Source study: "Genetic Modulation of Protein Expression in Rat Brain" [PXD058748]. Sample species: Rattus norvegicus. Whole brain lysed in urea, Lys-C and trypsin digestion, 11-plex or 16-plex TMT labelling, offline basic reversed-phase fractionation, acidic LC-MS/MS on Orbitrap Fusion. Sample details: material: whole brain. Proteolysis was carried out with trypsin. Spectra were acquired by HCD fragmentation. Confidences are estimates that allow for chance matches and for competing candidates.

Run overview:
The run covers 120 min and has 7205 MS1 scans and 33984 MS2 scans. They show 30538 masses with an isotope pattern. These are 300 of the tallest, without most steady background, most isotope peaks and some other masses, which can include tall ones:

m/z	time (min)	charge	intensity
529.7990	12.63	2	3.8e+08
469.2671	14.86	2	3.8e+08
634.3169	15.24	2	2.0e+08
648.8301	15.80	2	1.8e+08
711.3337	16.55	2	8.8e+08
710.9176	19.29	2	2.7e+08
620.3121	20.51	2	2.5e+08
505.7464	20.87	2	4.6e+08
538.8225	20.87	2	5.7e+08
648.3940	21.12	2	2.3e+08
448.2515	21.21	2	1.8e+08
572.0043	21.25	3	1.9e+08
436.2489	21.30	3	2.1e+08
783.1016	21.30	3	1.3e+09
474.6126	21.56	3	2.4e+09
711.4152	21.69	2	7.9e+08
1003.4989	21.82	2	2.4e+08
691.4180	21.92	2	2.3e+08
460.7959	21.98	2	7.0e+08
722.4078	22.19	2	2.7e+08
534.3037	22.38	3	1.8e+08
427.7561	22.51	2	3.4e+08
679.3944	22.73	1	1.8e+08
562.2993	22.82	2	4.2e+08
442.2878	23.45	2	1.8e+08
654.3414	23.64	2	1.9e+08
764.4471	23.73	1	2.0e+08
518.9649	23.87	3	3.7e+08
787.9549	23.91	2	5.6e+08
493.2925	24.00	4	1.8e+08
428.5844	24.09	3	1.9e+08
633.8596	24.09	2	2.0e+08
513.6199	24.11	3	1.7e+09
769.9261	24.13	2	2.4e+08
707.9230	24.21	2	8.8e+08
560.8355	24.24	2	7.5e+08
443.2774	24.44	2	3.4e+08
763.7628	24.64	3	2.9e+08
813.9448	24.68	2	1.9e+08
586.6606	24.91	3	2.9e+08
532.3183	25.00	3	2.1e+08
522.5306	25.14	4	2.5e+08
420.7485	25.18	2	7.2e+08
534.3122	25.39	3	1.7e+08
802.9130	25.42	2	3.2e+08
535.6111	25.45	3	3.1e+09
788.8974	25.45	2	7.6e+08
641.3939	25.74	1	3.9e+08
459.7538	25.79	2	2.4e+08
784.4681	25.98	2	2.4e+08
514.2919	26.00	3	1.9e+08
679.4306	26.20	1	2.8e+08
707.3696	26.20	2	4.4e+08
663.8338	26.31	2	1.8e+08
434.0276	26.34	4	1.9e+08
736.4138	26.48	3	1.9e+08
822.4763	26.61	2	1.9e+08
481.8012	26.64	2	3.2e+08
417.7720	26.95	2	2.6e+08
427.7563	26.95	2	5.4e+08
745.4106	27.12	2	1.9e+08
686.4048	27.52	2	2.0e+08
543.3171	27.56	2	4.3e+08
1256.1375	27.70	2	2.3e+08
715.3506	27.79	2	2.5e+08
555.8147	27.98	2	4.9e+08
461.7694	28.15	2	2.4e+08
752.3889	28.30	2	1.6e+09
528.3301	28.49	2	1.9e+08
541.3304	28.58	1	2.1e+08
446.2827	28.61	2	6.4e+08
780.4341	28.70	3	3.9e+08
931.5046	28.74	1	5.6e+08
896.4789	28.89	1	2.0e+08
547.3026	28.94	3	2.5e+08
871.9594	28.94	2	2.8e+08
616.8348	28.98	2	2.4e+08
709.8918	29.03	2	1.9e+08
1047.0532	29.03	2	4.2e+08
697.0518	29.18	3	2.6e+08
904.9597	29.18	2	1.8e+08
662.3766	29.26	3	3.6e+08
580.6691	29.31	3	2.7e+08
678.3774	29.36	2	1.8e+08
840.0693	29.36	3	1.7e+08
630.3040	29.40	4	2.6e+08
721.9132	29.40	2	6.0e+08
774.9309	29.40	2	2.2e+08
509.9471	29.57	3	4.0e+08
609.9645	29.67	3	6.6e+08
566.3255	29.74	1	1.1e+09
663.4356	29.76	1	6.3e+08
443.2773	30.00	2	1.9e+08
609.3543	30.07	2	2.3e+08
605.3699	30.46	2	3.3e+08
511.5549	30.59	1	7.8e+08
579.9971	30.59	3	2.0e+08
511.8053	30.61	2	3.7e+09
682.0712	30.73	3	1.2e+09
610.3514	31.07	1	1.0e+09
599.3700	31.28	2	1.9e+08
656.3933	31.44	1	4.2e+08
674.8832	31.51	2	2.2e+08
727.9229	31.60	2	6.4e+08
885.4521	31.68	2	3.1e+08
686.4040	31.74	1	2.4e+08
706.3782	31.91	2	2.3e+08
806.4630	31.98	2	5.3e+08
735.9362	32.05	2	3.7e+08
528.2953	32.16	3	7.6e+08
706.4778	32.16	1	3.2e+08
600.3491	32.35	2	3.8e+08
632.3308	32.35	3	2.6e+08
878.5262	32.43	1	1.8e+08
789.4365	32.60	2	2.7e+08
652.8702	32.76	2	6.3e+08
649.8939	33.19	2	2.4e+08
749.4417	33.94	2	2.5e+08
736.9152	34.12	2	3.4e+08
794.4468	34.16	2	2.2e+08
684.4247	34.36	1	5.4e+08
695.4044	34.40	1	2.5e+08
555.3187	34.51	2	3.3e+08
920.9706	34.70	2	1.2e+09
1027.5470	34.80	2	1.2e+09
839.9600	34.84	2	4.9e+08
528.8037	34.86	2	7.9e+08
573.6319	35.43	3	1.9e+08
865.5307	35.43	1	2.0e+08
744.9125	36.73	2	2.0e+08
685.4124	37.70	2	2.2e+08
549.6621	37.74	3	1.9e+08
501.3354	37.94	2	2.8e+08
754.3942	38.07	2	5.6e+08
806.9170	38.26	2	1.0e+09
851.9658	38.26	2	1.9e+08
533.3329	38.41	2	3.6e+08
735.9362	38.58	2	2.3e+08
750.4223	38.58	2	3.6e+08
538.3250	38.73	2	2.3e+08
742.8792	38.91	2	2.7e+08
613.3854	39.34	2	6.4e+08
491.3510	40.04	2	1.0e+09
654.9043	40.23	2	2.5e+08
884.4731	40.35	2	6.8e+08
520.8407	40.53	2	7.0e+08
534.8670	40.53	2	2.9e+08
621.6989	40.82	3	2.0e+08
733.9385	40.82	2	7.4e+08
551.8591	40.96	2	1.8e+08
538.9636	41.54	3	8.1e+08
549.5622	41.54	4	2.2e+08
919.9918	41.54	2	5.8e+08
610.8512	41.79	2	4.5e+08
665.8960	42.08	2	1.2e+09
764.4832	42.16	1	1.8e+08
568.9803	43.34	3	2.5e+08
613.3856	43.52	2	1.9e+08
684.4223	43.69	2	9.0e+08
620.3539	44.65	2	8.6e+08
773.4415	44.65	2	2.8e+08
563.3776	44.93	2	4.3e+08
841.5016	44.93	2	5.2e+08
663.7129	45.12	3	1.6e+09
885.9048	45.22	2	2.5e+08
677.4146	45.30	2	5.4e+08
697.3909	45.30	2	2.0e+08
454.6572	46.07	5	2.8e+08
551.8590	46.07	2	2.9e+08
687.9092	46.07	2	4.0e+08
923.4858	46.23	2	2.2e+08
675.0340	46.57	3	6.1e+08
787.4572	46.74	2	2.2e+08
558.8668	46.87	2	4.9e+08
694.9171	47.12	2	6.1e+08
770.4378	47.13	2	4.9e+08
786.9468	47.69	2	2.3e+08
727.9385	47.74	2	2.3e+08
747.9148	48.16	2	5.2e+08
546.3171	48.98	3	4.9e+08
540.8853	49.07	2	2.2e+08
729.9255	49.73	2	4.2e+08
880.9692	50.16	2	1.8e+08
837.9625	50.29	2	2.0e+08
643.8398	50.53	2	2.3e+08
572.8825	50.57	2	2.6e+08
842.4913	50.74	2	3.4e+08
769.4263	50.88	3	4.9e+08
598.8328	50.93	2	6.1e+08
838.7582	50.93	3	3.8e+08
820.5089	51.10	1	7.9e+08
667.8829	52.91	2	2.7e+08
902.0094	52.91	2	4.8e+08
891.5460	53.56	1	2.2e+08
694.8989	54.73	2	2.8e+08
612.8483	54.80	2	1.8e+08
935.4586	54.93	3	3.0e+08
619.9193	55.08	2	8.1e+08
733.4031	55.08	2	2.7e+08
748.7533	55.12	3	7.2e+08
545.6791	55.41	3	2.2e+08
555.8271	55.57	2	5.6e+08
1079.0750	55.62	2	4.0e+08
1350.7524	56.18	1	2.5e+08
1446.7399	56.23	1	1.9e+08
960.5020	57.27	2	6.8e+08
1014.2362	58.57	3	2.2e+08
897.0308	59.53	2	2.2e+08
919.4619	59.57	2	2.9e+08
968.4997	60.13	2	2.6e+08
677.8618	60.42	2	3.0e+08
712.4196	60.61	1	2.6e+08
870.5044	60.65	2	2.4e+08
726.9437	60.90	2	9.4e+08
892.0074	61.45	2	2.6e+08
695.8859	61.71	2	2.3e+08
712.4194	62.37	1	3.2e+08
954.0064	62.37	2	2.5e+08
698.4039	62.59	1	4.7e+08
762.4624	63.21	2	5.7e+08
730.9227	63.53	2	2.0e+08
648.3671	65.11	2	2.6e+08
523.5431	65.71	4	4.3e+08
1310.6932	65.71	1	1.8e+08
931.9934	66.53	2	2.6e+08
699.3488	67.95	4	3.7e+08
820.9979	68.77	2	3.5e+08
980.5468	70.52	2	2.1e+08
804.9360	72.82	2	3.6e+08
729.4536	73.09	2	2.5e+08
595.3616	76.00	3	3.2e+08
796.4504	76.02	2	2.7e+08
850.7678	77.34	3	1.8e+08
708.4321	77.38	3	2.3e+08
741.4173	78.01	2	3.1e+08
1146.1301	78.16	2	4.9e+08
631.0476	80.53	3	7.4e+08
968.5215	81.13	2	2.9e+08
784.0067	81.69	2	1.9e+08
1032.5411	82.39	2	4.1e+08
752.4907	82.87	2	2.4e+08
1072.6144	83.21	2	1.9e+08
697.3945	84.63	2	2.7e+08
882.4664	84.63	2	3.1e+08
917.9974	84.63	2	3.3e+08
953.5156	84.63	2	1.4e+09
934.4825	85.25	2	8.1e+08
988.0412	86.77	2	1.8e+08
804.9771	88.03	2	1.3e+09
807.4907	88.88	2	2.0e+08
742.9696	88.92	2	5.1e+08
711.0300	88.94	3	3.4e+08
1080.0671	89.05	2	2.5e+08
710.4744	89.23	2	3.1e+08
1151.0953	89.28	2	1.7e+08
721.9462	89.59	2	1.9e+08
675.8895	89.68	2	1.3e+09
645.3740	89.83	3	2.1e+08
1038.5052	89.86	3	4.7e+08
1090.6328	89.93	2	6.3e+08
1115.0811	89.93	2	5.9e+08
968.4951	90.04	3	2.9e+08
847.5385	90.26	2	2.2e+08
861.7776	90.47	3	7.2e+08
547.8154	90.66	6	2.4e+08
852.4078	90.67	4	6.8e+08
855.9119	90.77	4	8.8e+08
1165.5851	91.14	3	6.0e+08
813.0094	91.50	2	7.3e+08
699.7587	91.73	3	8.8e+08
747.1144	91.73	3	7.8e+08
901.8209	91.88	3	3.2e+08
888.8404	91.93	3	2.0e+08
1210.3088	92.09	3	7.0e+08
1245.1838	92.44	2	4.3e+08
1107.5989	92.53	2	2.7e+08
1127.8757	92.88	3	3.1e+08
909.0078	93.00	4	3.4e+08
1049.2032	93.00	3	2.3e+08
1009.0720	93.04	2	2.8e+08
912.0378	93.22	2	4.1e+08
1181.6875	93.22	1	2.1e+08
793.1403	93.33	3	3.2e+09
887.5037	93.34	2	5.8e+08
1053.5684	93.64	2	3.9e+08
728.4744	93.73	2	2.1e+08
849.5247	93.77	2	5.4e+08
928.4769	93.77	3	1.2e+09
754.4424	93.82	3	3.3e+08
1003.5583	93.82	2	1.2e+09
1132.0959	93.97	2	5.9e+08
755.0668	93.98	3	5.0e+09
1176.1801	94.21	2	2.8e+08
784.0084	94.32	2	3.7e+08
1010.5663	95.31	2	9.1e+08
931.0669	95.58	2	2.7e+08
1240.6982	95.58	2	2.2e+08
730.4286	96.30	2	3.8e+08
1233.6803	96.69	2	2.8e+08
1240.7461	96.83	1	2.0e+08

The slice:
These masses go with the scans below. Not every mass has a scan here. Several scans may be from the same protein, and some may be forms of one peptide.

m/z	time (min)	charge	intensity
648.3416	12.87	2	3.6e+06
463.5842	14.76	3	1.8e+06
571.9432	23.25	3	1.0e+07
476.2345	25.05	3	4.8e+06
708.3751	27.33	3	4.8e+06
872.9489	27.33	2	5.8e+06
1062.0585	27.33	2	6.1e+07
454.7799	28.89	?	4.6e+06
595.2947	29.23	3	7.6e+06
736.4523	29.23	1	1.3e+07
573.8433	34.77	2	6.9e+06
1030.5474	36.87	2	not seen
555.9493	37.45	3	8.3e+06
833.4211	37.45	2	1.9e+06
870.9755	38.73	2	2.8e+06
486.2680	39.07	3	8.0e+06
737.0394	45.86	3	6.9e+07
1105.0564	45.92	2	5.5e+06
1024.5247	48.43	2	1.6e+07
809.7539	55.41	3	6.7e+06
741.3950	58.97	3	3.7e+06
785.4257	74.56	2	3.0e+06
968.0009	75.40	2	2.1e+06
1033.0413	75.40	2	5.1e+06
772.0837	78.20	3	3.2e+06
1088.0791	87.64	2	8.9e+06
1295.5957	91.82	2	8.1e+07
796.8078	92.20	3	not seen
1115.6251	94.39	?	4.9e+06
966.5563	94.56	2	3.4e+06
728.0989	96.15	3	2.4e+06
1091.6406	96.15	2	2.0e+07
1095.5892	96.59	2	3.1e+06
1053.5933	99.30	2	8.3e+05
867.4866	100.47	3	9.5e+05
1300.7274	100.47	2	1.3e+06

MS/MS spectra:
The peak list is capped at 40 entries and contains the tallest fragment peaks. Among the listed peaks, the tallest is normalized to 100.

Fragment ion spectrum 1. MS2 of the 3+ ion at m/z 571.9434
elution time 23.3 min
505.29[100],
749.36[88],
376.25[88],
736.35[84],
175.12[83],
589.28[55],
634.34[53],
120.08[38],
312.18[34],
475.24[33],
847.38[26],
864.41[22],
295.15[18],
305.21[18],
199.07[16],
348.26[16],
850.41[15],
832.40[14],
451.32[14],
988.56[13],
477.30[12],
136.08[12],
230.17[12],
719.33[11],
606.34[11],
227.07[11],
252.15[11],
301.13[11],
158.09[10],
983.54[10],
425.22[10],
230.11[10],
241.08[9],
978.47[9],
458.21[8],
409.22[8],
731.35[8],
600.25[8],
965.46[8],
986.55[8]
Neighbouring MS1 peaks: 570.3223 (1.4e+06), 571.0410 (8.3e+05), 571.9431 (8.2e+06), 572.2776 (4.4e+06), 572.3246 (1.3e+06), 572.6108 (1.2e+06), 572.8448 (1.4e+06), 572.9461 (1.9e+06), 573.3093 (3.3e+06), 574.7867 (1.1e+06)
Peak assignments:
ion	m/z
b2	505.29
b4	749.36
b1	376.25
y5	736.35
y1	175.12
y4	589.28
b3	634.34
Imm-F	120.08
y2	312.18
y3	475.24
y6-NH3	847.38
y6	864.41
intact tag	305.21
a1	348.26
b5	850.41
b5-H2O	832.40
a2	477.30
Imm-Y	136.08
y5-NH3	719.33
a3	606.34
YH internal	301.13
y1-NH3	158.09
TQ internal	230.11
b6	978.47
y3-NH3	458.21
b4-H2O	731.35
y7	965.46
Best candidate: (+304.21)-AEEDTQFNYHR
Estimated probability: 99%
Alternatives: none in contention

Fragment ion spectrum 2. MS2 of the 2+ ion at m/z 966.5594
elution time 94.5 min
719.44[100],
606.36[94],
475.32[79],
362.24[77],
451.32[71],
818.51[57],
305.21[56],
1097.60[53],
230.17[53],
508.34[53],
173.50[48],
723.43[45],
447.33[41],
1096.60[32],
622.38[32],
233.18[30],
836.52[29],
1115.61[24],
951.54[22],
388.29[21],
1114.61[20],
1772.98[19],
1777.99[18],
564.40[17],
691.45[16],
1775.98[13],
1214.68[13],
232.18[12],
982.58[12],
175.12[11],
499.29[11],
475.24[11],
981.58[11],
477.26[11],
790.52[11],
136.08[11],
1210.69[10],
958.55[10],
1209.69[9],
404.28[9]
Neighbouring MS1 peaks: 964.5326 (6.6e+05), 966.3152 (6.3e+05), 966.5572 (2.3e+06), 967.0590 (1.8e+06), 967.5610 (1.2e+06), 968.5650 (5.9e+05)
Peak assignments:
ion	m/z
b4	719.44
b3	606.36
b2	475.32
b1	362.24
y1	451.32
b5	818.51
intact tag	305.21
y2	508.34
y4	723.43
a2	447.33
b7	1096.60
y3	622.38
y5	836.52
y7 isotope	1115.61
y6	951.54
y7	1114.61
a4	691.45
b6 isotope	982.58
b6	981.58
a5	790.52
Imm-Y	136.08
b8 isotope	1210.69
b8	1209.69
Best candidate: (+304.21)-GIMLVYDITNGK(+304.21)
Estimated probability: 99%
Alternatives: none in contention

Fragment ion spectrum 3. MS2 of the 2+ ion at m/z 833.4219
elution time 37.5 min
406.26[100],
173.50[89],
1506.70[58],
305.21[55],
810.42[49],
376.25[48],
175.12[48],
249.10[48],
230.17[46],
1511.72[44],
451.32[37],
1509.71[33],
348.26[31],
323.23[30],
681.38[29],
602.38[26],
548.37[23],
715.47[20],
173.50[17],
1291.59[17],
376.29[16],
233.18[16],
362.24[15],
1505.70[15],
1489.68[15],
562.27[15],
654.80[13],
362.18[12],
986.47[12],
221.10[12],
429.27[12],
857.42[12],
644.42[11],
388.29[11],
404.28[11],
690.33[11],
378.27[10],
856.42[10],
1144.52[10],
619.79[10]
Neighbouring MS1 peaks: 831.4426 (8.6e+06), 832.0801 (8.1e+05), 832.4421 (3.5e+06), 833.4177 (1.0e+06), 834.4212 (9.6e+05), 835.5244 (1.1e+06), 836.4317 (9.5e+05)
Peak assignments:
ion	m/z
intact tag	305.21
y7	810.42
b1	376.25
y1	175.12
a1	348.26
y6	681.38
b5	856.42
Best candidate: (+304.21)-AFSMDEHNAALR
Estimated probability: 90%
Alternatives: none in contention

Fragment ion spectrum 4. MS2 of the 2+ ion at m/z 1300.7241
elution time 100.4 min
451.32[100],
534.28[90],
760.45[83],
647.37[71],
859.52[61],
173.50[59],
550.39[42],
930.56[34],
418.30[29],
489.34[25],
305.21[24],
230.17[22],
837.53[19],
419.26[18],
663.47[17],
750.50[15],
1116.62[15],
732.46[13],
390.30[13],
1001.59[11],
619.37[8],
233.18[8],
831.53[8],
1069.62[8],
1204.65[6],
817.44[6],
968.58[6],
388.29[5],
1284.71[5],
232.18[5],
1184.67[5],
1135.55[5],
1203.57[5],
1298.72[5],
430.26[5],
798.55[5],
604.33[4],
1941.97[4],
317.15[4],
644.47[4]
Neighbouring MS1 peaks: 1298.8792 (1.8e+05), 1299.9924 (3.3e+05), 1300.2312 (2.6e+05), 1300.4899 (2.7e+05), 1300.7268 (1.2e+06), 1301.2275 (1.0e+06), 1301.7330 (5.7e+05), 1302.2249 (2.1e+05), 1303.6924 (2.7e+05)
Peak assignments:
ion	m/z
y1	451.32
b2	534.28
b4	760.45
b3	647.37
b5	859.52
y2	550.39
b6	930.56
intact tag	305.21
y5	837.53
b1	419.26
y3	663.47
y4	750.50
b8	1116.62
a4	732.46
b7	1001.59
a3	619.37
a5	831.53
y7	1069.62
y6	968.58
y9	1284.71
b10-H2O	1298.72
TNT internal	317.15
Best candidate: (+304.21)-NDLLVAADSITNTMSSLVK(+304.21)
Estimated probability: 99%
Alternatives: none in contention

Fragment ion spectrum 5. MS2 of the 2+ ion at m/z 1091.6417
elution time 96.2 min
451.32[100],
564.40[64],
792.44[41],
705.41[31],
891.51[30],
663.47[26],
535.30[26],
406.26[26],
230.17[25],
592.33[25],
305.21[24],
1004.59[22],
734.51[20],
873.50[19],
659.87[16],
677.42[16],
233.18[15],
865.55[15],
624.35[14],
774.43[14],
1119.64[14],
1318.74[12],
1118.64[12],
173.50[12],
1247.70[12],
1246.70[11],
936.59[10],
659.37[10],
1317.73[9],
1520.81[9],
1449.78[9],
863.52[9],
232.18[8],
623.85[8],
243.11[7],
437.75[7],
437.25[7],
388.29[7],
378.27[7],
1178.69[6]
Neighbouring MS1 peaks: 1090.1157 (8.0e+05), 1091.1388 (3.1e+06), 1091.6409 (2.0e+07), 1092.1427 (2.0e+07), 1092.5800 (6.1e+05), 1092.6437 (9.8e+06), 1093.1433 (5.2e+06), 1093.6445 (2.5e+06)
Peak assignments:
ion	m/z
y1	451.32
y2	564.40
b5	792.44
b4	705.41
b6	891.51
y3	663.47
b2	535.30
b1	406.26
b3	592.33
intact tag	305.21
b7	1004.59
y4	734.51
b6-H2O	873.50
a4	677.42
y5	865.55
b5-H2O	774.43
b8 isotope	1119.64
b10 isotope	1318.74
b8	1118.64
b9 isotope	1247.70
b9	1246.70
y6	936.59
b10	1317.73
a6	863.52
NQ internal	243.11
a1	378.27
y8	1178.69
Best candidate: (+304.21)-TEGLSVLNQAMAVIK(+304.21)
Estimated probability: 99%
Alternatives: none in contention

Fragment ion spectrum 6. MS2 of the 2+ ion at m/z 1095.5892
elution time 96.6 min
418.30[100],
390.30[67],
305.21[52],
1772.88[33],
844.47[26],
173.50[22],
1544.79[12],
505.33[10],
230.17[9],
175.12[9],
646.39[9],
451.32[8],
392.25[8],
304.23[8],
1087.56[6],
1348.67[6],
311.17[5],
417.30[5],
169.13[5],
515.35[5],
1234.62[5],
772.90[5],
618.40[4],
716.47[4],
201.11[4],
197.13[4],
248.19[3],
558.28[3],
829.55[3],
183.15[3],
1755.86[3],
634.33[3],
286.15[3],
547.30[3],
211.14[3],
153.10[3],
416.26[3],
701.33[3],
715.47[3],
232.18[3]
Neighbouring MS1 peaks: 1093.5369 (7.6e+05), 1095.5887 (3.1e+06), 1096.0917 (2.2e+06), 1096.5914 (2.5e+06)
Peak assignments:
ion	m/z
b1	418.30
a1	390.30
intact tag	305.21
y15	1772.88
y7	844.47
y13	1544.79
y1	175.12
b3	646.39
y9	1087.56
y11	1348.67
PVN internal	311.17
PV-CO internal	169.13
b2	515.35
y10	1234.62
y13 2+	772.90
a3	618.40
PV internal	197.13
PL-CO internal	183.15
y15-NH3	1755.86
y5	634.33
y2-NH3	286.15
y4	547.30
PL internal	211.14
y3	416.26
PVNFNE internal	701.33
Best candidate: (+304.21)-IPMPVNFNEPLSMLQR
Estimated probability: 99%
Alternatives: none in contention

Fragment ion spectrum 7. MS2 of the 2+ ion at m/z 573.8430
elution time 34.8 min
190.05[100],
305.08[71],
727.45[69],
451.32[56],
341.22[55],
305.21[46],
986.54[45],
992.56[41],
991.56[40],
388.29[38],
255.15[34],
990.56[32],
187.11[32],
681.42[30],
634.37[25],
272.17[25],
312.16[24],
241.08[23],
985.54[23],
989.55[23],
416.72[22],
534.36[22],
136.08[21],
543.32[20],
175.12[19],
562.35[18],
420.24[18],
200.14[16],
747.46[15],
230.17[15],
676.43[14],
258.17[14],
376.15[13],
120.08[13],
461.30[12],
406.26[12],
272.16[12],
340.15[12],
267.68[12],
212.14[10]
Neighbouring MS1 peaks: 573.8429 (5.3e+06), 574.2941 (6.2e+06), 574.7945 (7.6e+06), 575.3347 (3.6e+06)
Peak assignments:
ion	m/z
y6	727.45
intact tag	305.21
y2-NH3	255.15
b3	634.37
y2	272.17
y1	175.12
b1	420.24
b4	747.46
Best candidate: (+304.21)-DLTLQPR
Estimated probability: 95%
Alternatives: none in contention

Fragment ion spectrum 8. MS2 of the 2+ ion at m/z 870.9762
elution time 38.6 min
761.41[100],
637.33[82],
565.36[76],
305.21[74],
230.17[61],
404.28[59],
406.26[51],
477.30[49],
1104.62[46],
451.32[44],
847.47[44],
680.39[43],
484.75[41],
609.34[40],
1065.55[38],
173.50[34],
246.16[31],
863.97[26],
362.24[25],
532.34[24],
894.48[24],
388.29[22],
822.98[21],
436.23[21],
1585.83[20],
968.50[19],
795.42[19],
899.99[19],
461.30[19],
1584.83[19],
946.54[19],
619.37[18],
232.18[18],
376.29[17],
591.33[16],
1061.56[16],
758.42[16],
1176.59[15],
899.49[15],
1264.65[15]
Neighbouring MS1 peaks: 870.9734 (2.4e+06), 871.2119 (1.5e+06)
Peak assignments:
ion	m/z
b3	637.33
y2	565.36
intact tag	305.21
b1	406.26
b2	477.30
y7	1104.62
y1	451.32
b5	847.47
y3	680.39
a3	609.34
y5	894.48
y4	795.42
b6	946.54
b7	1061.56
b8	1176.59
y8	1264.65
Best candidate: (+304.21)-TAC(+57.02)PLVDDNK(+304.21)
Estimated probability: 99%
Alternatives: none in contention

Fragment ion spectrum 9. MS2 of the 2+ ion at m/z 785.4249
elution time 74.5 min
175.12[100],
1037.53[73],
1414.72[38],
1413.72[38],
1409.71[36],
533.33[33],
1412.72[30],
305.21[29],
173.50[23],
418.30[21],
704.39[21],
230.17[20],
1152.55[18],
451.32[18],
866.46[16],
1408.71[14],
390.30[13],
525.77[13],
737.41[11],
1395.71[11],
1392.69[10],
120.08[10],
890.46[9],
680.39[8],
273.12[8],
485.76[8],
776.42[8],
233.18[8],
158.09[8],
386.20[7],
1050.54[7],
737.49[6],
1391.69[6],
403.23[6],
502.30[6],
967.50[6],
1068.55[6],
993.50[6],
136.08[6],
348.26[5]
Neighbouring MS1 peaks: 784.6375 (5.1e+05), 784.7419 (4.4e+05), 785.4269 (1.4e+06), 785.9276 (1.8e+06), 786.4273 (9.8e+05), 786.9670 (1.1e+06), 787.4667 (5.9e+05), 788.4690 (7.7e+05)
Peak assignments:
ion	m/z
y1	175.12
y9	1037.53
b2	533.33
intact tag	305.21
b1	418.30
y6	704.39
y10	1152.55
b5	866.46
a1	390.30
b4	737.41
Imm-F	120.08
y8	890.46
b3	680.39
y2-NH3	273.12
precursor-H2O 2+	776.42
y1-NH3	158.09
y3-NH3	386.20
b7-H2O	1050.54
y3	403.23
y4	502.30
b6	967.50
b7	1068.55
Best candidate: (+304.21)-LDFGETTVLDR
Estimated probability: 99%
Alternatives: none in contention

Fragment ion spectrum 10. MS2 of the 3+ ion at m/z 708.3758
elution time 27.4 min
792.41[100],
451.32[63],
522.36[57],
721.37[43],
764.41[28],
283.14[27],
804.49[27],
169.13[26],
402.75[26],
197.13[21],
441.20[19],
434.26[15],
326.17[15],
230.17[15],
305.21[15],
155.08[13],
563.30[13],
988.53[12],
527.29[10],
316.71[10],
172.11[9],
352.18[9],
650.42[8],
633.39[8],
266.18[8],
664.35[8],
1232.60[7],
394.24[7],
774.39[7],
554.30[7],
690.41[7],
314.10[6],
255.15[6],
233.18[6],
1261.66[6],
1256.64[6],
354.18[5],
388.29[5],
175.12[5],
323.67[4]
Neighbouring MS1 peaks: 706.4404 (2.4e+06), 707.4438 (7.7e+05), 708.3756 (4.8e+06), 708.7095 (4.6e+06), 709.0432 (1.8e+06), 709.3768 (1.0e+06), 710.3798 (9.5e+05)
Peak assignments:
ion	m/z
b5	792.41
y1	451.32
y2	522.36
b4	721.37
a5	764.41
PGQ internal	283.14
y5	804.49
PV-CO internal	169.13
y5 2+	402.75
PV internal	197.13
PVED internal	441.20
b1	434.26
PVE internal	326.17
intact tag	305.21
PG internal	155.08
b2	563.30
b7	988.53
y3	650.42
y3-NH3	633.39
b3	664.35
b9	1232.60
y5-NH3 2+	394.24
b5-H2O	774.39
y4-NH3	690.41
PGQA internal	354.18
Best candidate: (+304.21)-EETGAPVEDSPGQAK(+304.21)
Estimated probability: 99%
Alternatives: none in contention

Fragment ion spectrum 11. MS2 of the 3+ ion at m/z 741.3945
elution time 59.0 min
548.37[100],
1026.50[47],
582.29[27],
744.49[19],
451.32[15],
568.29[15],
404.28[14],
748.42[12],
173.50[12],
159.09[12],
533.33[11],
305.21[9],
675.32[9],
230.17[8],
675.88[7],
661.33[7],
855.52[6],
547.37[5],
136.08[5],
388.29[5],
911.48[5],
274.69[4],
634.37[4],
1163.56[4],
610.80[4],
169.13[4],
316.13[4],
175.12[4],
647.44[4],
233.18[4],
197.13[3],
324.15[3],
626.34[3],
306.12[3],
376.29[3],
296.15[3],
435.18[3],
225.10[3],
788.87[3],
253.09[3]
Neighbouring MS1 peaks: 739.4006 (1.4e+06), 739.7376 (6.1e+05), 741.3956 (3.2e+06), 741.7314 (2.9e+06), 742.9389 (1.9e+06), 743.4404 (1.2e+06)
Peak assignments:
ion	m/z
y2	548.37
b6	1026.50
b7 2+	582.29
y4	744.49
y1	451.32
b1	404.28
b4	748.42
Imm-W	159.09
b2	533.33
intact tag	305.21
b8 2+	675.32
y5-H2O	855.52
Imm-Y	136.08
b5	911.48
y2 2+	274.69
b3	634.37
b7	1163.56
PV-CO internal	169.13
WE internal	316.13
y3	647.44
PV internal	197.13
HW internal	324.15
a1	376.29
HW-CO internal	296.15
DH-CO internal	225.10
DH internal	253.09
Best candidate: (+304.21)-VETNYDHWEPVPK(+304.21)
Estimated probability: 99%
Alternatives: none in contention

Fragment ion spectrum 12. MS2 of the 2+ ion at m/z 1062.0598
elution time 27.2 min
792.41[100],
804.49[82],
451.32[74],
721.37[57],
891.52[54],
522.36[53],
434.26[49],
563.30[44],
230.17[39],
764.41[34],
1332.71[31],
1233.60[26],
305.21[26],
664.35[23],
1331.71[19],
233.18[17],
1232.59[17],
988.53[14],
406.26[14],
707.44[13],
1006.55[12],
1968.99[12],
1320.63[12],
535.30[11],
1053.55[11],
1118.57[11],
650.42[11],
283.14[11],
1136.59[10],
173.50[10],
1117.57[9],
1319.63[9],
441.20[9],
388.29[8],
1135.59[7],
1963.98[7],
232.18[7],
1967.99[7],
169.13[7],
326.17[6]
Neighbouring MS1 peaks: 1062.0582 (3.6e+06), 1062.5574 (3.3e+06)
The same neutral mass as scan 10, in a different charge state and at about the same time. The peaks in common include that scan's b4, b5, b7, b9, y1, y2, y3 and y5.
Peak assignments:
ion	m/z
b5	792.41
y5	804.49
y1	451.32
b4	721.37
y6	891.52
y2	522.36
b1	434.26
b2	563.30
a5	764.41
y10 isotope	1332.71
intact tag	305.21
b3	664.35
y10	1331.71
b9	1232.59
b7	988.53
a1	406.26
y4	707.44
y7	1006.55
b10 isotope	1320.63
a2	535.30
precursor-NH3 2+	1053.55
y8-NH3	1118.57
y3	650.42
PGQ internal	283.14
y8 isotope	1136.59
b8	1117.57
b10	1319.63
PVED internal	441.20
y8	1135.59
PVE internal	326.17
Best candidate: (+304.21)-EETGAPVEDSPGQAK(+304.21)
Estimated probability: 99%
Alternatives: none in contention

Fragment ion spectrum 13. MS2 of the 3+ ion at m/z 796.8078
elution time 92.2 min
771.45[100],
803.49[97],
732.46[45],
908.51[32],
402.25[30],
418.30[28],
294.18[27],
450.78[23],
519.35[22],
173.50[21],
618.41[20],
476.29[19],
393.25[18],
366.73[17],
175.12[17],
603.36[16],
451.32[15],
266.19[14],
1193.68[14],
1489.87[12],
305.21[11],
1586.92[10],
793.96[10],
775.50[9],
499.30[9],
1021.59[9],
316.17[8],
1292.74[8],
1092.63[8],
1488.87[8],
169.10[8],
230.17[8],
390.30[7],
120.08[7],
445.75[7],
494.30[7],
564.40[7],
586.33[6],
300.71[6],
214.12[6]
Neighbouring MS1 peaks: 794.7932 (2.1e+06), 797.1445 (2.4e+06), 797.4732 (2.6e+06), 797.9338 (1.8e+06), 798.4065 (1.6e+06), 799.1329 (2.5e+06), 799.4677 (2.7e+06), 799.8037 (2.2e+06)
Peak assignments:
ion	m/z
y7	771.45
b5	803.49
b4	732.46
y8	908.51
b1	418.30
PPV internal	294.18
b2	519.35
b3	618.41
PPVV internal	393.25
y1	175.12
y5	603.36
y11	1193.68
y14 isotope	1489.87
intact tag	305.21
a5	775.50
y9	1021.59
PAF internal	316.17
y12	1292.74
y10	1092.63
y14	1488.87
AP internal	169.10
a1	390.30
Imm-F	120.08
PPVVT internal	494.30
y5-NH3	586.33
VN internal	214.12
Best candidate: (+304.21)-LTVNAPPVVTALHPAPAFLR
Estimated probability: 99%
Alternatives: none in contention

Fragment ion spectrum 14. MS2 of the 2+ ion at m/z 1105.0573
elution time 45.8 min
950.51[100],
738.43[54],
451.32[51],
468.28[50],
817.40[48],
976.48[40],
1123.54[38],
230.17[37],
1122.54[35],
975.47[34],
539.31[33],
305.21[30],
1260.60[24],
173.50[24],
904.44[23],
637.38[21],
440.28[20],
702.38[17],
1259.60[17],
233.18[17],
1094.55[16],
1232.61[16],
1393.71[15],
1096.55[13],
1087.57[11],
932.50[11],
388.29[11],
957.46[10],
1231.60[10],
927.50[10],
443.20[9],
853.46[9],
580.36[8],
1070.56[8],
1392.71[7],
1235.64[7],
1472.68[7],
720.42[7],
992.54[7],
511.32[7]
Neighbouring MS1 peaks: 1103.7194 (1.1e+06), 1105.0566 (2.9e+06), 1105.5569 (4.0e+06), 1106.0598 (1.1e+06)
Peak assignments:
ion	m/z
y6	950.51
y4	738.43
y1	451.32
b1	468.28
b4	817.40
b6 isotope	976.48
b7 isotope	1123.54
b7	1122.54
b6	975.47
b2	539.31
intact tag	305.21
b8 isotope	1260.60
b5	904.44
y3	637.38
a1	440.28
b3	702.38
b8	1259.60
a7	1094.55
precursor-NH3 2+	1096.55
y7	1087.57
y6-H2O	932.50
b6-H2O	957.46
a8	1231.60
SAFH internal	443.20
y5	853.46
y2	580.36
y10	1392.71
y4-H2O	720.42
a2	511.32
Best candidate: (+304.21)-YAYDSAFHPDTGEK(+304.21)
Estimated probability: 99%
Alternatives: none in contention

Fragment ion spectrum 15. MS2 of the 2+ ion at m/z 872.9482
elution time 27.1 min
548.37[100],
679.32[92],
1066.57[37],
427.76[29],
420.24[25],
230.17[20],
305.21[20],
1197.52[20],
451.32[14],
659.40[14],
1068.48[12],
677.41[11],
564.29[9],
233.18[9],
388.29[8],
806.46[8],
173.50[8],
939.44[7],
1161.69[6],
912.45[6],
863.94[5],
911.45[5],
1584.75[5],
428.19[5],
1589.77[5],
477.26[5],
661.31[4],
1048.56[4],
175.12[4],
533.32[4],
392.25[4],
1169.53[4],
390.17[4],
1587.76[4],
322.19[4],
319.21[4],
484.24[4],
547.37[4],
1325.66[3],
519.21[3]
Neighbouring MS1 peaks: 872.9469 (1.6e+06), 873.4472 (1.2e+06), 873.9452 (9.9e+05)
Peak assignments:
ion	m/z
y2	548.37
b4	679.32
y6	1066.57
b1	420.24
intact tag	305.21
b8	1197.52
y1	451.32
y3-H2O	659.40
b7	1068.48
y3	677.41
b3	564.29
y4	806.46
b6	939.44
a6 isotope	912.45
precursor-H2O 2+	863.94
a6	911.45
b2	477.26
b4-H2O	661.31
y6-H2O	1048.56
a1	392.25
a8	1169.53
PYE internal	390.17
y9	1325.66
PYEE internal	519.21
Best candidate: (+304.21)-DGSDPYEEPK(+304.21)
Estimated probability: 99%
Alternatives: none in contention

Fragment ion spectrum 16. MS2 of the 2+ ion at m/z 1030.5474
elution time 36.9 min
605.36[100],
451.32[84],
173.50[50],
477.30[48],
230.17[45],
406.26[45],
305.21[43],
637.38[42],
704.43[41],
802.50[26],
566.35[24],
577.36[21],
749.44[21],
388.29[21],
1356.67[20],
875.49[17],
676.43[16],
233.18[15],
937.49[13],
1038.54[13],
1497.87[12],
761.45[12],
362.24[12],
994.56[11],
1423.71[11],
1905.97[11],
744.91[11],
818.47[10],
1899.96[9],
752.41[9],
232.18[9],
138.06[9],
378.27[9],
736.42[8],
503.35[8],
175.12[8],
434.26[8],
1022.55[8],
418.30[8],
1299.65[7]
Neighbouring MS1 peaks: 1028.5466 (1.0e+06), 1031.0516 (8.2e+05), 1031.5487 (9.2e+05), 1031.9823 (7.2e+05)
Peak assignments:
ion	m/z
b3	605.36
y1	451.32
b2	477.30
b1	406.26
intact tag	305.21
y3	637.38
b4	704.43
y2	566.35
a3	577.36
y11	1356.67
b7	875.49
a4	676.43
y6	937.49
y7	1038.54
b5	761.45
a8	994.56
b12	1423.71
b6	818.47
y4	752.41
a1	378.27
b8	1022.55
y10	1299.65
Best candidate: (+304.21)-TAQVGGGFTGQDADK(+304.21)
Estimated probability: 99%
Alternatives: none in contention

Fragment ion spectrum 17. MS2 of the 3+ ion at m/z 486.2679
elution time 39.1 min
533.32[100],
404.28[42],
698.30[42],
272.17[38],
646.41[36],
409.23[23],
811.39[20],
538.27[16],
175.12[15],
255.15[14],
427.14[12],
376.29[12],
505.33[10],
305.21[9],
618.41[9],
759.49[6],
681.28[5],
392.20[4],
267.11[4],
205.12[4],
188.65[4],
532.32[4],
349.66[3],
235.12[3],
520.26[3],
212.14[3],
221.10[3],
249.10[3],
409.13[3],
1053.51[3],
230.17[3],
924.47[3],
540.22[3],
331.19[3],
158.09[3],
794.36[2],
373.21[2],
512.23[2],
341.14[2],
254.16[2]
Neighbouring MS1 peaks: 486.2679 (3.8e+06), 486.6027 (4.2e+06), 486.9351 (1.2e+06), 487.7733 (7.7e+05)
Peak assignments:
ion	m/z
b2	533.32
b1	404.28
y5	698.30
y2	272.17
b3	646.41
y3	409.23
y6	811.39
y4	538.27
y1	175.12
y2-NH3	255.15
C(+57.02)EH internal	427.14
a1	376.29
a2	505.33
intact tag	305.21
a3	618.41
b4	759.49
y5-NH3	681.28
y3-NH3	392.20
EH internal	267.11
y3 2+	205.12
y5 2+	349.66
HP internal	235.12
y4-H2O	520.26
EH-H2O internal	249.10
C(+57.02)EH-H2O internal	409.13
y8	1053.51
y7	924.47
LC(+57.02)EH internal	540.22
y1-NH3	158.09
y6-NH3	794.36
y5-NH3 2+	341.14
y2-H2O	254.16
Best candidate: (+304.21)-VEILC(+57.02)EHPR
Estimated probability: 99%
Alternatives: none in contention

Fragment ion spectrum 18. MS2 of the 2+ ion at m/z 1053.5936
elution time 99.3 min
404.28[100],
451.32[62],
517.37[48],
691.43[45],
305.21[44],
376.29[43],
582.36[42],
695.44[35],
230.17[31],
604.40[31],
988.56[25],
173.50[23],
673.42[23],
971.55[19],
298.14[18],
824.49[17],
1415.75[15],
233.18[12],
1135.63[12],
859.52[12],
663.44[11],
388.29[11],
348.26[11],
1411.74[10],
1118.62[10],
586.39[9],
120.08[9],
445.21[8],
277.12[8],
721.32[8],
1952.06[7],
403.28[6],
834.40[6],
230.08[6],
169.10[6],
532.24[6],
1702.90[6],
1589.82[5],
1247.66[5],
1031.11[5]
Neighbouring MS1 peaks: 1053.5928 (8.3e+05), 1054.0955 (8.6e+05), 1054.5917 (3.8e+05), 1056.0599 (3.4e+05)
Peak assignments:
ion	m/z
b1	404.28
y1	451.32
b2	517.37
b4	691.43
intact tag	305.21
a1	376.29
y2	582.36
y3	695.44
b3	604.40
b7	988.56
b4-H2O	673.42
y5	971.55
PAE internal	298.14
y4	824.49
y9	1415.75
b8	1135.63
b6	859.52
a4	663.44
b10	1411.74
y6	1118.62
b3-H2O	586.39
Imm-F	120.08
PAEF internal	445.21
EF internal	277.12
PAEFFE internal	721.32
PA internal	169.10
y12	1702.90
y11	1589.82
y7	1247.66
Best candidate: (+304.21)-VLSSPAEFFELMK(+304.21)
Estimated probability: 99%
Alternatives: none in contention

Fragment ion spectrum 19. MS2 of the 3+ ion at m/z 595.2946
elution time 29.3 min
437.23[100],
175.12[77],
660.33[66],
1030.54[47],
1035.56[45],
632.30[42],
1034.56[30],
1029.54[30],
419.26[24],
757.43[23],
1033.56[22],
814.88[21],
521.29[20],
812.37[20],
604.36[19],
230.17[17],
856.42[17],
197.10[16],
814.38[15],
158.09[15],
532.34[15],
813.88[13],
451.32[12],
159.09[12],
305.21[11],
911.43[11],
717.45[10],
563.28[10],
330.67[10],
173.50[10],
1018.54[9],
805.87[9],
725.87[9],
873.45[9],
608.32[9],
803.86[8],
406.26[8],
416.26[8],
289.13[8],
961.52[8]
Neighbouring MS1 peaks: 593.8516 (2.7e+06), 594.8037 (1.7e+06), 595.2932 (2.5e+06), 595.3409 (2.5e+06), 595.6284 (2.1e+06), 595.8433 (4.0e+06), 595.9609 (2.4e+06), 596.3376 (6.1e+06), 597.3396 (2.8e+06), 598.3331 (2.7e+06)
Peak assignments:
ion	m/z
y7 2+	437.23
y1	175.12
y5	660.33
y11 2+	632.30
b2	521.29
y7-NH3	856.42
y1-NH3	158.09
Imm-W	159.09
intact tag	305.21
b6	911.43
y4	563.28
y5 2+	330.67
y7	873.45
b3	608.32
b1	406.26
y2-NH3	289.13
Best candidate: (+304.21)-TDSTSDGRPAWMR
Estimated probability: 99%
Alternatives: none in contention

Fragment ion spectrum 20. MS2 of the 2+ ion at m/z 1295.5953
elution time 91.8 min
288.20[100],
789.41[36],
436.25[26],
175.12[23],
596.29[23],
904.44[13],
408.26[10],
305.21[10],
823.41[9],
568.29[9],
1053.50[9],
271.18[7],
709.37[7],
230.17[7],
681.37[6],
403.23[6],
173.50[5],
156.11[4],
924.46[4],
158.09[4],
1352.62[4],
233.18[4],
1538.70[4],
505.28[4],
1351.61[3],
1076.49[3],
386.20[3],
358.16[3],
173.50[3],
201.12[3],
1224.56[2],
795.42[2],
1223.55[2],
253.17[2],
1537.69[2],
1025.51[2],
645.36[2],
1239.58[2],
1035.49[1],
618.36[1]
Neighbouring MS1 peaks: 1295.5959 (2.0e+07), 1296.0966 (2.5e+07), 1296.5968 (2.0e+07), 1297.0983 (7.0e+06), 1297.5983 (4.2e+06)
Peak assignments:
ion	m/z
y2	288.20
y7	789.41
b1	436.25
y1	175.12
b2	596.29
y8	904.44
a1	408.26
intact tag	305.21
b4	823.41
a2	568.29
b6	1053.50
y2-NH3	271.18
b3	709.37
a3	681.37
y3	403.23
b5	924.46
y1-NH3	158.09
y13 isotope	1352.62
y14 isotope	1538.70
y13	1351.61
y10	1076.49
y3-NH3	386.20
LED internal	358.16
SL internal	201.12
y11 isotope	1224.56
a4	795.42
y11	1223.55
y14	1537.69
a6	1025.51
y5	645.36
b7	1239.58
b6-H2O	1035.49
Best candidate: (+304.21)-MC(+57.02)INTEWGAFGDDGSLEDIR
Estimated probability: 99%
Alternatives: none in contention

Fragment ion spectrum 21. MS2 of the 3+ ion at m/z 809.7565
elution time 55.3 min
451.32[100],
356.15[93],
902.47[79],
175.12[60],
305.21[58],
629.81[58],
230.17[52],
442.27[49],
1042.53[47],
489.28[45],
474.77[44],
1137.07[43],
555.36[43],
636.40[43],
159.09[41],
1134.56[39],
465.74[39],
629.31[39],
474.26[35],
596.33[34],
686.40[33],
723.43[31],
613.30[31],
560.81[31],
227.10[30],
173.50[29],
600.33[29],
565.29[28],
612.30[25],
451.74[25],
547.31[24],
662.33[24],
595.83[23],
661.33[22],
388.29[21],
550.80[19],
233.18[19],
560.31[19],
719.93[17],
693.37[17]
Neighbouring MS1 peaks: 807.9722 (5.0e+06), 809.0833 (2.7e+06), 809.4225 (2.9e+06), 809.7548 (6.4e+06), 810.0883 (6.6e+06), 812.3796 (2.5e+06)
Peak assignments:
ion	m/z
y1	175.12
intact tag	305.21
y9	1042.53
y4	489.28
Imm-W	159.09
b5 2+	465.74
b8 2+	600.33
b7 2+	550.80
b9 2+	693.37
Best candidate: (+304.21)-C(+57.02)RPPDAVVWPQNVDQVSR
Estimated probability: 90%
Alternatives: none in contention
Probably mixed in: (+304.21)-HIMSEPEEITTMSGQK(+304.21), 3+, precursor 809.42. Ions: y1 451.32, b2 555.36, y3 636.40, b3 686.40, y4 723.43, b5 902.47

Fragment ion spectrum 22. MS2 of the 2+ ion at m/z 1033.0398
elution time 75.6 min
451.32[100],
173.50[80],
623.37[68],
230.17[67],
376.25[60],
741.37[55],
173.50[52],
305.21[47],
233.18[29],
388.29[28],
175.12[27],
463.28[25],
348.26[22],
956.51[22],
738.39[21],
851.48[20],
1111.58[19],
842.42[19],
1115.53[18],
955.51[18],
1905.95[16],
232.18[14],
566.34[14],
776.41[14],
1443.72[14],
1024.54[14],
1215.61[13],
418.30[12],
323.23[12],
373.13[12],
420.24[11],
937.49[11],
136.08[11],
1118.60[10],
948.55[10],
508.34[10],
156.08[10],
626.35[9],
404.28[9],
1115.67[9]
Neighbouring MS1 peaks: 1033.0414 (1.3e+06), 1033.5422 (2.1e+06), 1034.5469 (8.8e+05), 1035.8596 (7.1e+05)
Peak assignments:
ion	m/z
y1	451.32
y3	623.37
b1	376.25
b4	741.37
intact tag	305.21
b2	463.28
a1	348.26
b6 isotope	956.51
y4	738.39
y5	851.48
b5	842.42
b7	1115.53
b6	955.51
y2	566.34
precursor-NH3 2+	1024.54
b6-H2O	937.49
Imm-Y	136.08
b3	626.35
Best candidate: (+304.21)-ASYDTLC(+57.02)VLDGDK(+304.21)
Estimated probability: 99%
Alternatives: none in contention

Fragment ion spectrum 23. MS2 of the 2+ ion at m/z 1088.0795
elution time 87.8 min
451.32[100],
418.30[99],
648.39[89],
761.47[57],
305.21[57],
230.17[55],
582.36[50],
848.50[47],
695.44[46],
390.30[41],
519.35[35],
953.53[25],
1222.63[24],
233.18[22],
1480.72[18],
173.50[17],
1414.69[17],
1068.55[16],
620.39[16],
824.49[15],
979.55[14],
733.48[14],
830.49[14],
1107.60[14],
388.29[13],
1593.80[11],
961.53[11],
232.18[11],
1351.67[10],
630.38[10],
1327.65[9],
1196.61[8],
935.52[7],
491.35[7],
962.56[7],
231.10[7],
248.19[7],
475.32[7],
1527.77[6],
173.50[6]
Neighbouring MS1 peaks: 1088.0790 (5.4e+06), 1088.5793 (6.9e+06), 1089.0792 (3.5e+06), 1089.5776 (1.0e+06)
Peak assignments:
ion	m/z
y1	451.32
b1	418.30
b3	648.39
b4	761.47
intact tag	305.21
y2	582.36
b5	848.50
y3	695.44
a1	390.30
b2	519.35
y5	953.53
b8	1222.63
b10	1480.72
y9	1414.69
y6	1068.55
a3	620.39
y4	824.49
b6	979.55
a4	733.48
b5-H2O	830.49
b7	1107.60
b11	1593.80
b6-H2O	961.53
b9	1351.67
b3-H2O	630.38
y8	1327.65
y7	1196.61
y5-H2O	935.52
a2	491.35
TE internal	231.10
y10	1527.77
Best candidate: (+304.21)-LTELSMQDEELMK(+304.21)
Estimated probability: 99%
Alternatives: none in contention

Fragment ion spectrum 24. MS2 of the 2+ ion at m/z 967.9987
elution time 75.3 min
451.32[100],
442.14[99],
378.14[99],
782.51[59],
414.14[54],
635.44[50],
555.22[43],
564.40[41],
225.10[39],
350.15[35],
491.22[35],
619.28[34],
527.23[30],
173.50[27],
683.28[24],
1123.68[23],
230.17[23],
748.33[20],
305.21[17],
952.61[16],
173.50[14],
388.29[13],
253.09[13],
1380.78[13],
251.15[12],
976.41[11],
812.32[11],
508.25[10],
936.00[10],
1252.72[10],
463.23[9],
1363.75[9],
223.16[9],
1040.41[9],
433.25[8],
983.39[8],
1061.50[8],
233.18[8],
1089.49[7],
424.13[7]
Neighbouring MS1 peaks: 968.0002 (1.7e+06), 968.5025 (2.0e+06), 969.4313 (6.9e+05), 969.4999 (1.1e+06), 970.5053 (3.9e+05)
Peak assignments:
ion	m/z
y1	451.32
b3	442.14
b3-CH4SO	378.14
y4	782.51
a3	414.14
y3	635.44
b4	555.22
y2	564.40
DH-CO internal	225.10
b4-CH4SO	491.22
b5-CH4SO	619.28
a4	527.23
b5	683.28
y8	1123.68
b6-CH4SO	748.33
intact tag	305.21
y6	952.61
DH internal	253.09
y10	1380.78
HL internal	251.15
b9-CH4SO	976.41
b6	812.32
HLQE internal	508.25
precursor-CH4SO 2+	936.00
y9	1252.72
y10-NH3	1363.75
HL-CO internal	223.16
b9	1040.41
b8	983.39
b10-CH4SO	1089.49
b3-H2O	424.13
Best candidate: (+42.01)-M(+15.99)DHLQEGNGIFALK(+304.21)
Estimated probability: 98%
Alternatives: none in contention

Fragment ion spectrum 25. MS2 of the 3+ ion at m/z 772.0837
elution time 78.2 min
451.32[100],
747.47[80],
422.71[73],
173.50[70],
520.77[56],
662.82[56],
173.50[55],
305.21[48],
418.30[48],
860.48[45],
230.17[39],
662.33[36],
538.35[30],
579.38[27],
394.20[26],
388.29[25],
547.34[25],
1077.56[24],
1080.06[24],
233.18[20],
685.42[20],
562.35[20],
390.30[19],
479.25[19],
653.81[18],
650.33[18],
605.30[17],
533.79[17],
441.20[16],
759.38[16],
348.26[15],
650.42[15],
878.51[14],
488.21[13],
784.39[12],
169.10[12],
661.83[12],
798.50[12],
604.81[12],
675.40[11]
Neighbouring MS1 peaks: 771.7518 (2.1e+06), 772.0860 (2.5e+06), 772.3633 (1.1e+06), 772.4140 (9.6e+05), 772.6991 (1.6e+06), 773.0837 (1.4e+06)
Peak assignments:
ion	m/z
y1	451.32
b5 2+	422.71
b7-H2O 2+	520.77
intact tag	305.21
y2	538.35
b4 2+	394.20
y3	685.42
b6 2+	479.25
b3	650.33
y4	798.50
Best candidate: (+304.21)-SEEHGLTISEEIFSK(+304.21)
Estimated probability: 99%
Alternatives: none in contention

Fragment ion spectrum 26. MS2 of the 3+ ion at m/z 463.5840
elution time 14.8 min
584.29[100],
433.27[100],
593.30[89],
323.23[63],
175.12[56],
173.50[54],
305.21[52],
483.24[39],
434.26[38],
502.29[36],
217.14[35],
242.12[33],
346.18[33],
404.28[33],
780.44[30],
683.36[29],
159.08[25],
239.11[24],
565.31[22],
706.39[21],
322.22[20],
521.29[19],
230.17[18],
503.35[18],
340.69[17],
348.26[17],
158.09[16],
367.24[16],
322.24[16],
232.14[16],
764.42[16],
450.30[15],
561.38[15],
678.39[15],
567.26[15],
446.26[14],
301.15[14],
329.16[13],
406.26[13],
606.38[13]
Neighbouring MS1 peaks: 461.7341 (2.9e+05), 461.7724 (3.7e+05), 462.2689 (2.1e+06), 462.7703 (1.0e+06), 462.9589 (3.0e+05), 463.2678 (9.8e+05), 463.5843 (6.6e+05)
Peak assignments:
ion	m/z
y5	584.29
b1	433.27
b2	593.30
y1	175.12
intact tag	305.21
y4	483.24
y4 2+	242.12
y3	346.18
y6	683.36
TH internal	239.11
a2	565.31
b3	706.39
y1-NH3	158.09
y2	232.14
a3	678.39
y5-NH3	567.26
y3-NH3	329.16
Best candidate: (+304.21)-QC(+57.02)LVTHNGR
Estimated probability: 99%
Alternatives: none in contention

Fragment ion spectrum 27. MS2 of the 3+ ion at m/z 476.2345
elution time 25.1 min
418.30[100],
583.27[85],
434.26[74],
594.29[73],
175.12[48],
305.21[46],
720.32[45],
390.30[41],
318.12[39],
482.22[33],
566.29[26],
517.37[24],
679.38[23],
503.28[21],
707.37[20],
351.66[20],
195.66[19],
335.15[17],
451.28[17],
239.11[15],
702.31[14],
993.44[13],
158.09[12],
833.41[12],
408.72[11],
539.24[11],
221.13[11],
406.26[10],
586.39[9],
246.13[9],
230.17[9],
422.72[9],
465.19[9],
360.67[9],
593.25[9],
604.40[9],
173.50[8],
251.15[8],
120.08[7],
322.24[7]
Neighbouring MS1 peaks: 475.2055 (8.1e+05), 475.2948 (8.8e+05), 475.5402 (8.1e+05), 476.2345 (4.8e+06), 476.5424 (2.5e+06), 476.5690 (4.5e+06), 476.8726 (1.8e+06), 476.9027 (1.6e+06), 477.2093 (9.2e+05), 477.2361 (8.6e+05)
Peak assignments:
ion	m/z
y4	583.27
b1	434.26
b2	594.29
y1	175.12
intact tag	305.21
y5	720.32
y2-NH3	318.12
y3	482.22
a2	566.29
a3	679.38
b3	707.37
y5-H2O 2+	351.66
y2	335.15
HT internal	239.11
y5-H2O	702.31
y7	993.44
y1-NH3	158.09
y6	833.41
a1	406.26
b4 2+	422.72
y3-NH3	465.19
y5 2+	360.67
LH internal	251.15
Imm-F	120.08
Best candidate: (+304.21)-EC(+57.02)LHTFC(+57.02)R
Estimated probability: 99%
Alternatives: none in contention

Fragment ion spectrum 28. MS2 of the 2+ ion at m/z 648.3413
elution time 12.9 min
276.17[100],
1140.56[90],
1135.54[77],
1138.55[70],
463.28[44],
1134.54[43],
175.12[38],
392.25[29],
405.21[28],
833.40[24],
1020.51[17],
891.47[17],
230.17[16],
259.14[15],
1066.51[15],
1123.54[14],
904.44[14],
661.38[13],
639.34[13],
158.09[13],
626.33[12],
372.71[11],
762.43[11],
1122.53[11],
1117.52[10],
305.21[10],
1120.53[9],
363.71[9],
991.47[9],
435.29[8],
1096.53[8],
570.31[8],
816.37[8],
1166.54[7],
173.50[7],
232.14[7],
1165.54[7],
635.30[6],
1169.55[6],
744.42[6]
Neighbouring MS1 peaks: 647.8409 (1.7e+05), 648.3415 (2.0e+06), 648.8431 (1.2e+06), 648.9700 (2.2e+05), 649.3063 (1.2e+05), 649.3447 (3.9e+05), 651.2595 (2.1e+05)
Peak assignments:
ion	m/z
y2	276.17
b2	463.28
y1	175.12
b1	392.25
y3	405.21
y7	833.40
b7	1020.51
b6	891.47
y2-NH3	259.14
y8	904.44
b4	661.38
precursor-H2O 2+	639.34
y1-NH3	158.09
b5	762.43
intact tag	305.21
a2	435.29
y7-NH3	816.37
y5	635.30
b5-H2O	744.42
Best candidate: (+304.21)-SAPTTEETR
Estimated probability: 99%
Alternatives: none in contention

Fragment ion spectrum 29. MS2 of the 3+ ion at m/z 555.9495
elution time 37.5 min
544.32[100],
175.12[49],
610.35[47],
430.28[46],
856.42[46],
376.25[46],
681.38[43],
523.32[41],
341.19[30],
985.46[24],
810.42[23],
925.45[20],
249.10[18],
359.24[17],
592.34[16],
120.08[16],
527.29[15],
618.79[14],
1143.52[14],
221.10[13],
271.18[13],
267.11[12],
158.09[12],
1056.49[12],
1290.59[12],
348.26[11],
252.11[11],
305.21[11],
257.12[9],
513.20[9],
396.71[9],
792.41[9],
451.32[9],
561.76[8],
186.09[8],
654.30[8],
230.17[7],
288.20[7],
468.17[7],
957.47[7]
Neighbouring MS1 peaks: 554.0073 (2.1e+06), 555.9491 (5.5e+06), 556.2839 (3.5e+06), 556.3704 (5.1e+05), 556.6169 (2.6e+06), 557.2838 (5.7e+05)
Same neutral mass as scan 3, at another charge and at about the same time. Shared peaks include that scan's b1, b5, y1, y6 and y7.
Peak assignments:
ion	m/z
y5	544.32
y1	175.12
b3	610.35
y4	430.28
b5	856.42
b1	376.25
y6	681.38
b2	523.32
y6 2+	341.19
b6	985.46
y7	810.42
y8	925.45
EH-H2O internal	249.10
y3	359.24
b3-H2O	592.34
Imm-F	120.08
y5-NH3	527.29
b8 2+	618.79
y10	1143.52
y2-NH3	271.18
EH internal	267.11
y1-NH3	158.09
y9	1056.49
y11	1290.59
a1	348.26
HN internal	252.11
intact tag	305.21
NAA internal	257.12
y7-H2O 2+	396.71
y7-H2O	792.41
b7 2+	561.76
NA internal	186.09
b9 2+	654.30
y2	288.20
a6	957.47
Best candidate: (+304.21)-AFSMDEHNAALR
Estimated probability: 99%
Alternatives: none in contention

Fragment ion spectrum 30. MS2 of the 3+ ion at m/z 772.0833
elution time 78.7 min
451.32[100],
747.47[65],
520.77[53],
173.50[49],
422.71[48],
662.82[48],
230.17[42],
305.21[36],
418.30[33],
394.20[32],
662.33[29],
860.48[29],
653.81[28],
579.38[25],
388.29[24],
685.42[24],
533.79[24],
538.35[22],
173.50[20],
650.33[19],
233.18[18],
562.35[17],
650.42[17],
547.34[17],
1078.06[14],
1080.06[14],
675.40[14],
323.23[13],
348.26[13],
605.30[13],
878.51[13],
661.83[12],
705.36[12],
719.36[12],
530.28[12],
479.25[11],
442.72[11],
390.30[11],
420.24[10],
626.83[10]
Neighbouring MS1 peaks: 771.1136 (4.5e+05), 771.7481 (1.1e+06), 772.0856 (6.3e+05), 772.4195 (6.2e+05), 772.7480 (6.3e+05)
The same precursor as scan 25. Shared peaks include that scan's b3, b4 2+, b5 2+, b6 2+, y1, y2 and y3.
Peak assignments:
ion	m/z
y1	451.32
b7-H2O 2+	520.77
b5 2+	422.71
intact tag	305.21
b4 2+	394.20
y3	685.42
y2	538.35
b3	650.33
b6 2+	479.25
Best candidate: (+304.21)-SEEHGLTISEEIFSK(+304.21)
Estimated probability: 99%
Alternatives: none in contention

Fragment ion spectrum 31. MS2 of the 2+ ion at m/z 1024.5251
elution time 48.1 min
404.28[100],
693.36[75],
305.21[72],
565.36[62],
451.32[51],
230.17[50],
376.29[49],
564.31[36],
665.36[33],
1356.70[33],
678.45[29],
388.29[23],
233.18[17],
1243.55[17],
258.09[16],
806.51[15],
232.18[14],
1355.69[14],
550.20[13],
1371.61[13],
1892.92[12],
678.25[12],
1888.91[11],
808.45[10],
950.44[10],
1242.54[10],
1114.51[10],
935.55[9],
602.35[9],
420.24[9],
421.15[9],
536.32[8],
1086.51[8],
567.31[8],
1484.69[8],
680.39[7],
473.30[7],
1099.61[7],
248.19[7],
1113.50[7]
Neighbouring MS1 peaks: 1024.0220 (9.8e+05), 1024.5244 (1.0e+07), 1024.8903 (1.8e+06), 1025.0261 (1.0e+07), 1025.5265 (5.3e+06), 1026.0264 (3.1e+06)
Peak assignments:
ion	m/z
b1	404.28
b3	693.36
intact tag	305.21
y2	565.36
y1	451.32
a1	376.29
b2	564.31
a3	665.36
y3	678.45
PC(+57.02) internal	258.09
y4	806.51
y8	1355.69
EPC(+57.02)Y internal	550.20
PC(+57.02)YEQ internal	678.25
b5	950.44
b7	1242.54
y5	935.55
PC(+57.02)Y internal	421.15
a2	536.32
b6	1113.50
Best candidate: (+304.21)-VC(+57.02)EPC(+57.02)YEQLNK(+304.21)
Estimated probability: 99%
Alternatives: none in contention

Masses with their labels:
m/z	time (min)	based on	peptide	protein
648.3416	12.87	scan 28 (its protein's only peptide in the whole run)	(+304.21)-SAPTTEETR	Serpinf2 (rests on one peptide)
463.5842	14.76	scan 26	(+304.21)-QC(+57.02)LVTHNGR	Clcn3 (or a close relative)
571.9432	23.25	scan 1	(+304.21)-AEEDTQFNYHR	Smc1a
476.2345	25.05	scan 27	(+304.21)-EC(+57.02)LHTFC(+57.02)R	Rbck1
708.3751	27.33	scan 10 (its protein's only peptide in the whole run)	(+304.21)-EETGAPVEDSPGQAK(+304.21)	Chgb (rests on one peptide)
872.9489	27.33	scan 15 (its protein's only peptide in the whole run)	(+304.21)-DGSDPYEEPK(+304.21)	Pcyt2 (rests on one peptide)
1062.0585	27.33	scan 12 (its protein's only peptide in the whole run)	(+304.21)-EETGAPVEDSPGQAK(+304.21)	Chgb (rests on one peptide)
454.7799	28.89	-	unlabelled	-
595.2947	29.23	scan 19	(+304.21)-TDSTSDGRPAWMR	a variant or close relative of Dync1h1
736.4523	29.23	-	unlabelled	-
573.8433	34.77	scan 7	(+304.21)-DLTLQPR	Rbck1
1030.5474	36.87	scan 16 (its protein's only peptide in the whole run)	(+304.21)-TAQVGGGFTGQDADK(+304.21)	Itpr2 (rests on one peptide)
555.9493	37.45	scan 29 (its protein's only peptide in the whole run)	(+304.21)-AFSMDEHNAALR	Gprc5b (rests on one peptide)
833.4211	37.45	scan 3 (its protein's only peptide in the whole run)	(+304.21)-AFSMDEHNAALR	Gprc5b (rests on one peptide)
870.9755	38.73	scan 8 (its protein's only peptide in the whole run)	(+304.21)-TAC(+57.02)PLVDDNK(+304.21)	Astn2 (rests on one peptide)
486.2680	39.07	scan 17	(+304.21)-VEILC(+57.02)EHPR	Lgalsl
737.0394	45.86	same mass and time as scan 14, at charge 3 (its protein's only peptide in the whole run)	(+304.21)-YAYDSAFHPDTGEK(+304.21)	Sfxn1 (rests on one peptide)
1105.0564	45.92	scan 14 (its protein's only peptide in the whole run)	(+304.21)-YAYDSAFHPDTGEK(+304.21)	Sfxn1 (rests on one peptide)
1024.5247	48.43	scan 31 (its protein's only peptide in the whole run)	(+304.21)-VC(+57.02)EPC(+57.02)YEQLNK(+304.21)	Hgs (rests on one peptide)
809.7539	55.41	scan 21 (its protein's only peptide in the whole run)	(+304.21)-C(+57.02)RPPDAVVWPQNVDQVSR	Ldhd (rests on one peptide)
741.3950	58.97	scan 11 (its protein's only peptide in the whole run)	(+304.21)-VETNYDHWEPVPK(+304.21)	Naaa (rests on one peptide)
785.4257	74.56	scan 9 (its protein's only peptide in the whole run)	(+304.21)-LDFGETTVLDR	Map3k5 (rests on one peptide)
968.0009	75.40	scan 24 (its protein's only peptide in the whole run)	(+42.01)-M(+15.99)DHLQEGNGIFALK(+304.21)	Serpinb6a (rests on one peptide)
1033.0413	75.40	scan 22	(+304.21)-ASYDTLC(+57.02)VLDGDK(+304.21)	Usp9x
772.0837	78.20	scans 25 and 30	(+304.21)-SEEHGLTISEEIFSK(+304.21)	Akap9
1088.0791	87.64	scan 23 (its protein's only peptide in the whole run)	(+304.21)-LTELSMQDEELMK(+304.21)	Timm10 (rests on one peptide)
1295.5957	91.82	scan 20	(+304.21)-MC(+57.02)INTEWGAFGDDGSLEDIR	Hk1
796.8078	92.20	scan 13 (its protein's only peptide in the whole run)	(+304.21)-LTVNAPPVVTALHPAPAFLR	Kirrel2 (rests on one peptide)
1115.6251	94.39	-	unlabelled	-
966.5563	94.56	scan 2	(+304.21)-GIMLVYDITNGK(+304.21)	Rab10
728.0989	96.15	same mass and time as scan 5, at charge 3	(+304.21)-TEGLSVLNQAMAVIK(+304.21)	Eif2s1
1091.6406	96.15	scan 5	(+304.21)-TEGLSVLNQAMAVIK(+304.21)	Eif2s1
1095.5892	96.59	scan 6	(+304.21)-IPMPVNFNEPLSMLQR	Osbp
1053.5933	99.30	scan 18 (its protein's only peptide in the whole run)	(+304.21)-VLSSPAEFFELMK(+304.21)	Pgs1 (rests on one peptide)
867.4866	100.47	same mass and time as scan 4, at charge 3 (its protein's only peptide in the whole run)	(+304.21)-NDLLVAADSITNTMSSLVK(+304.21)	Dtnb (rests on one peptide)
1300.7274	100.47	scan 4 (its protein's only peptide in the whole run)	(+304.21)-NDLLVAADSITNTMSSLVK(+304.21)	Dtnb (rests on one peptide)

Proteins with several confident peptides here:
- Scans 7 and 27: 2 peptides of RanBP-type and C3HC4-type zinc finger-containing protein 1 (Rbck1, Q62921). These scans cover residues 159-165 and 297-304 of its 508 residues.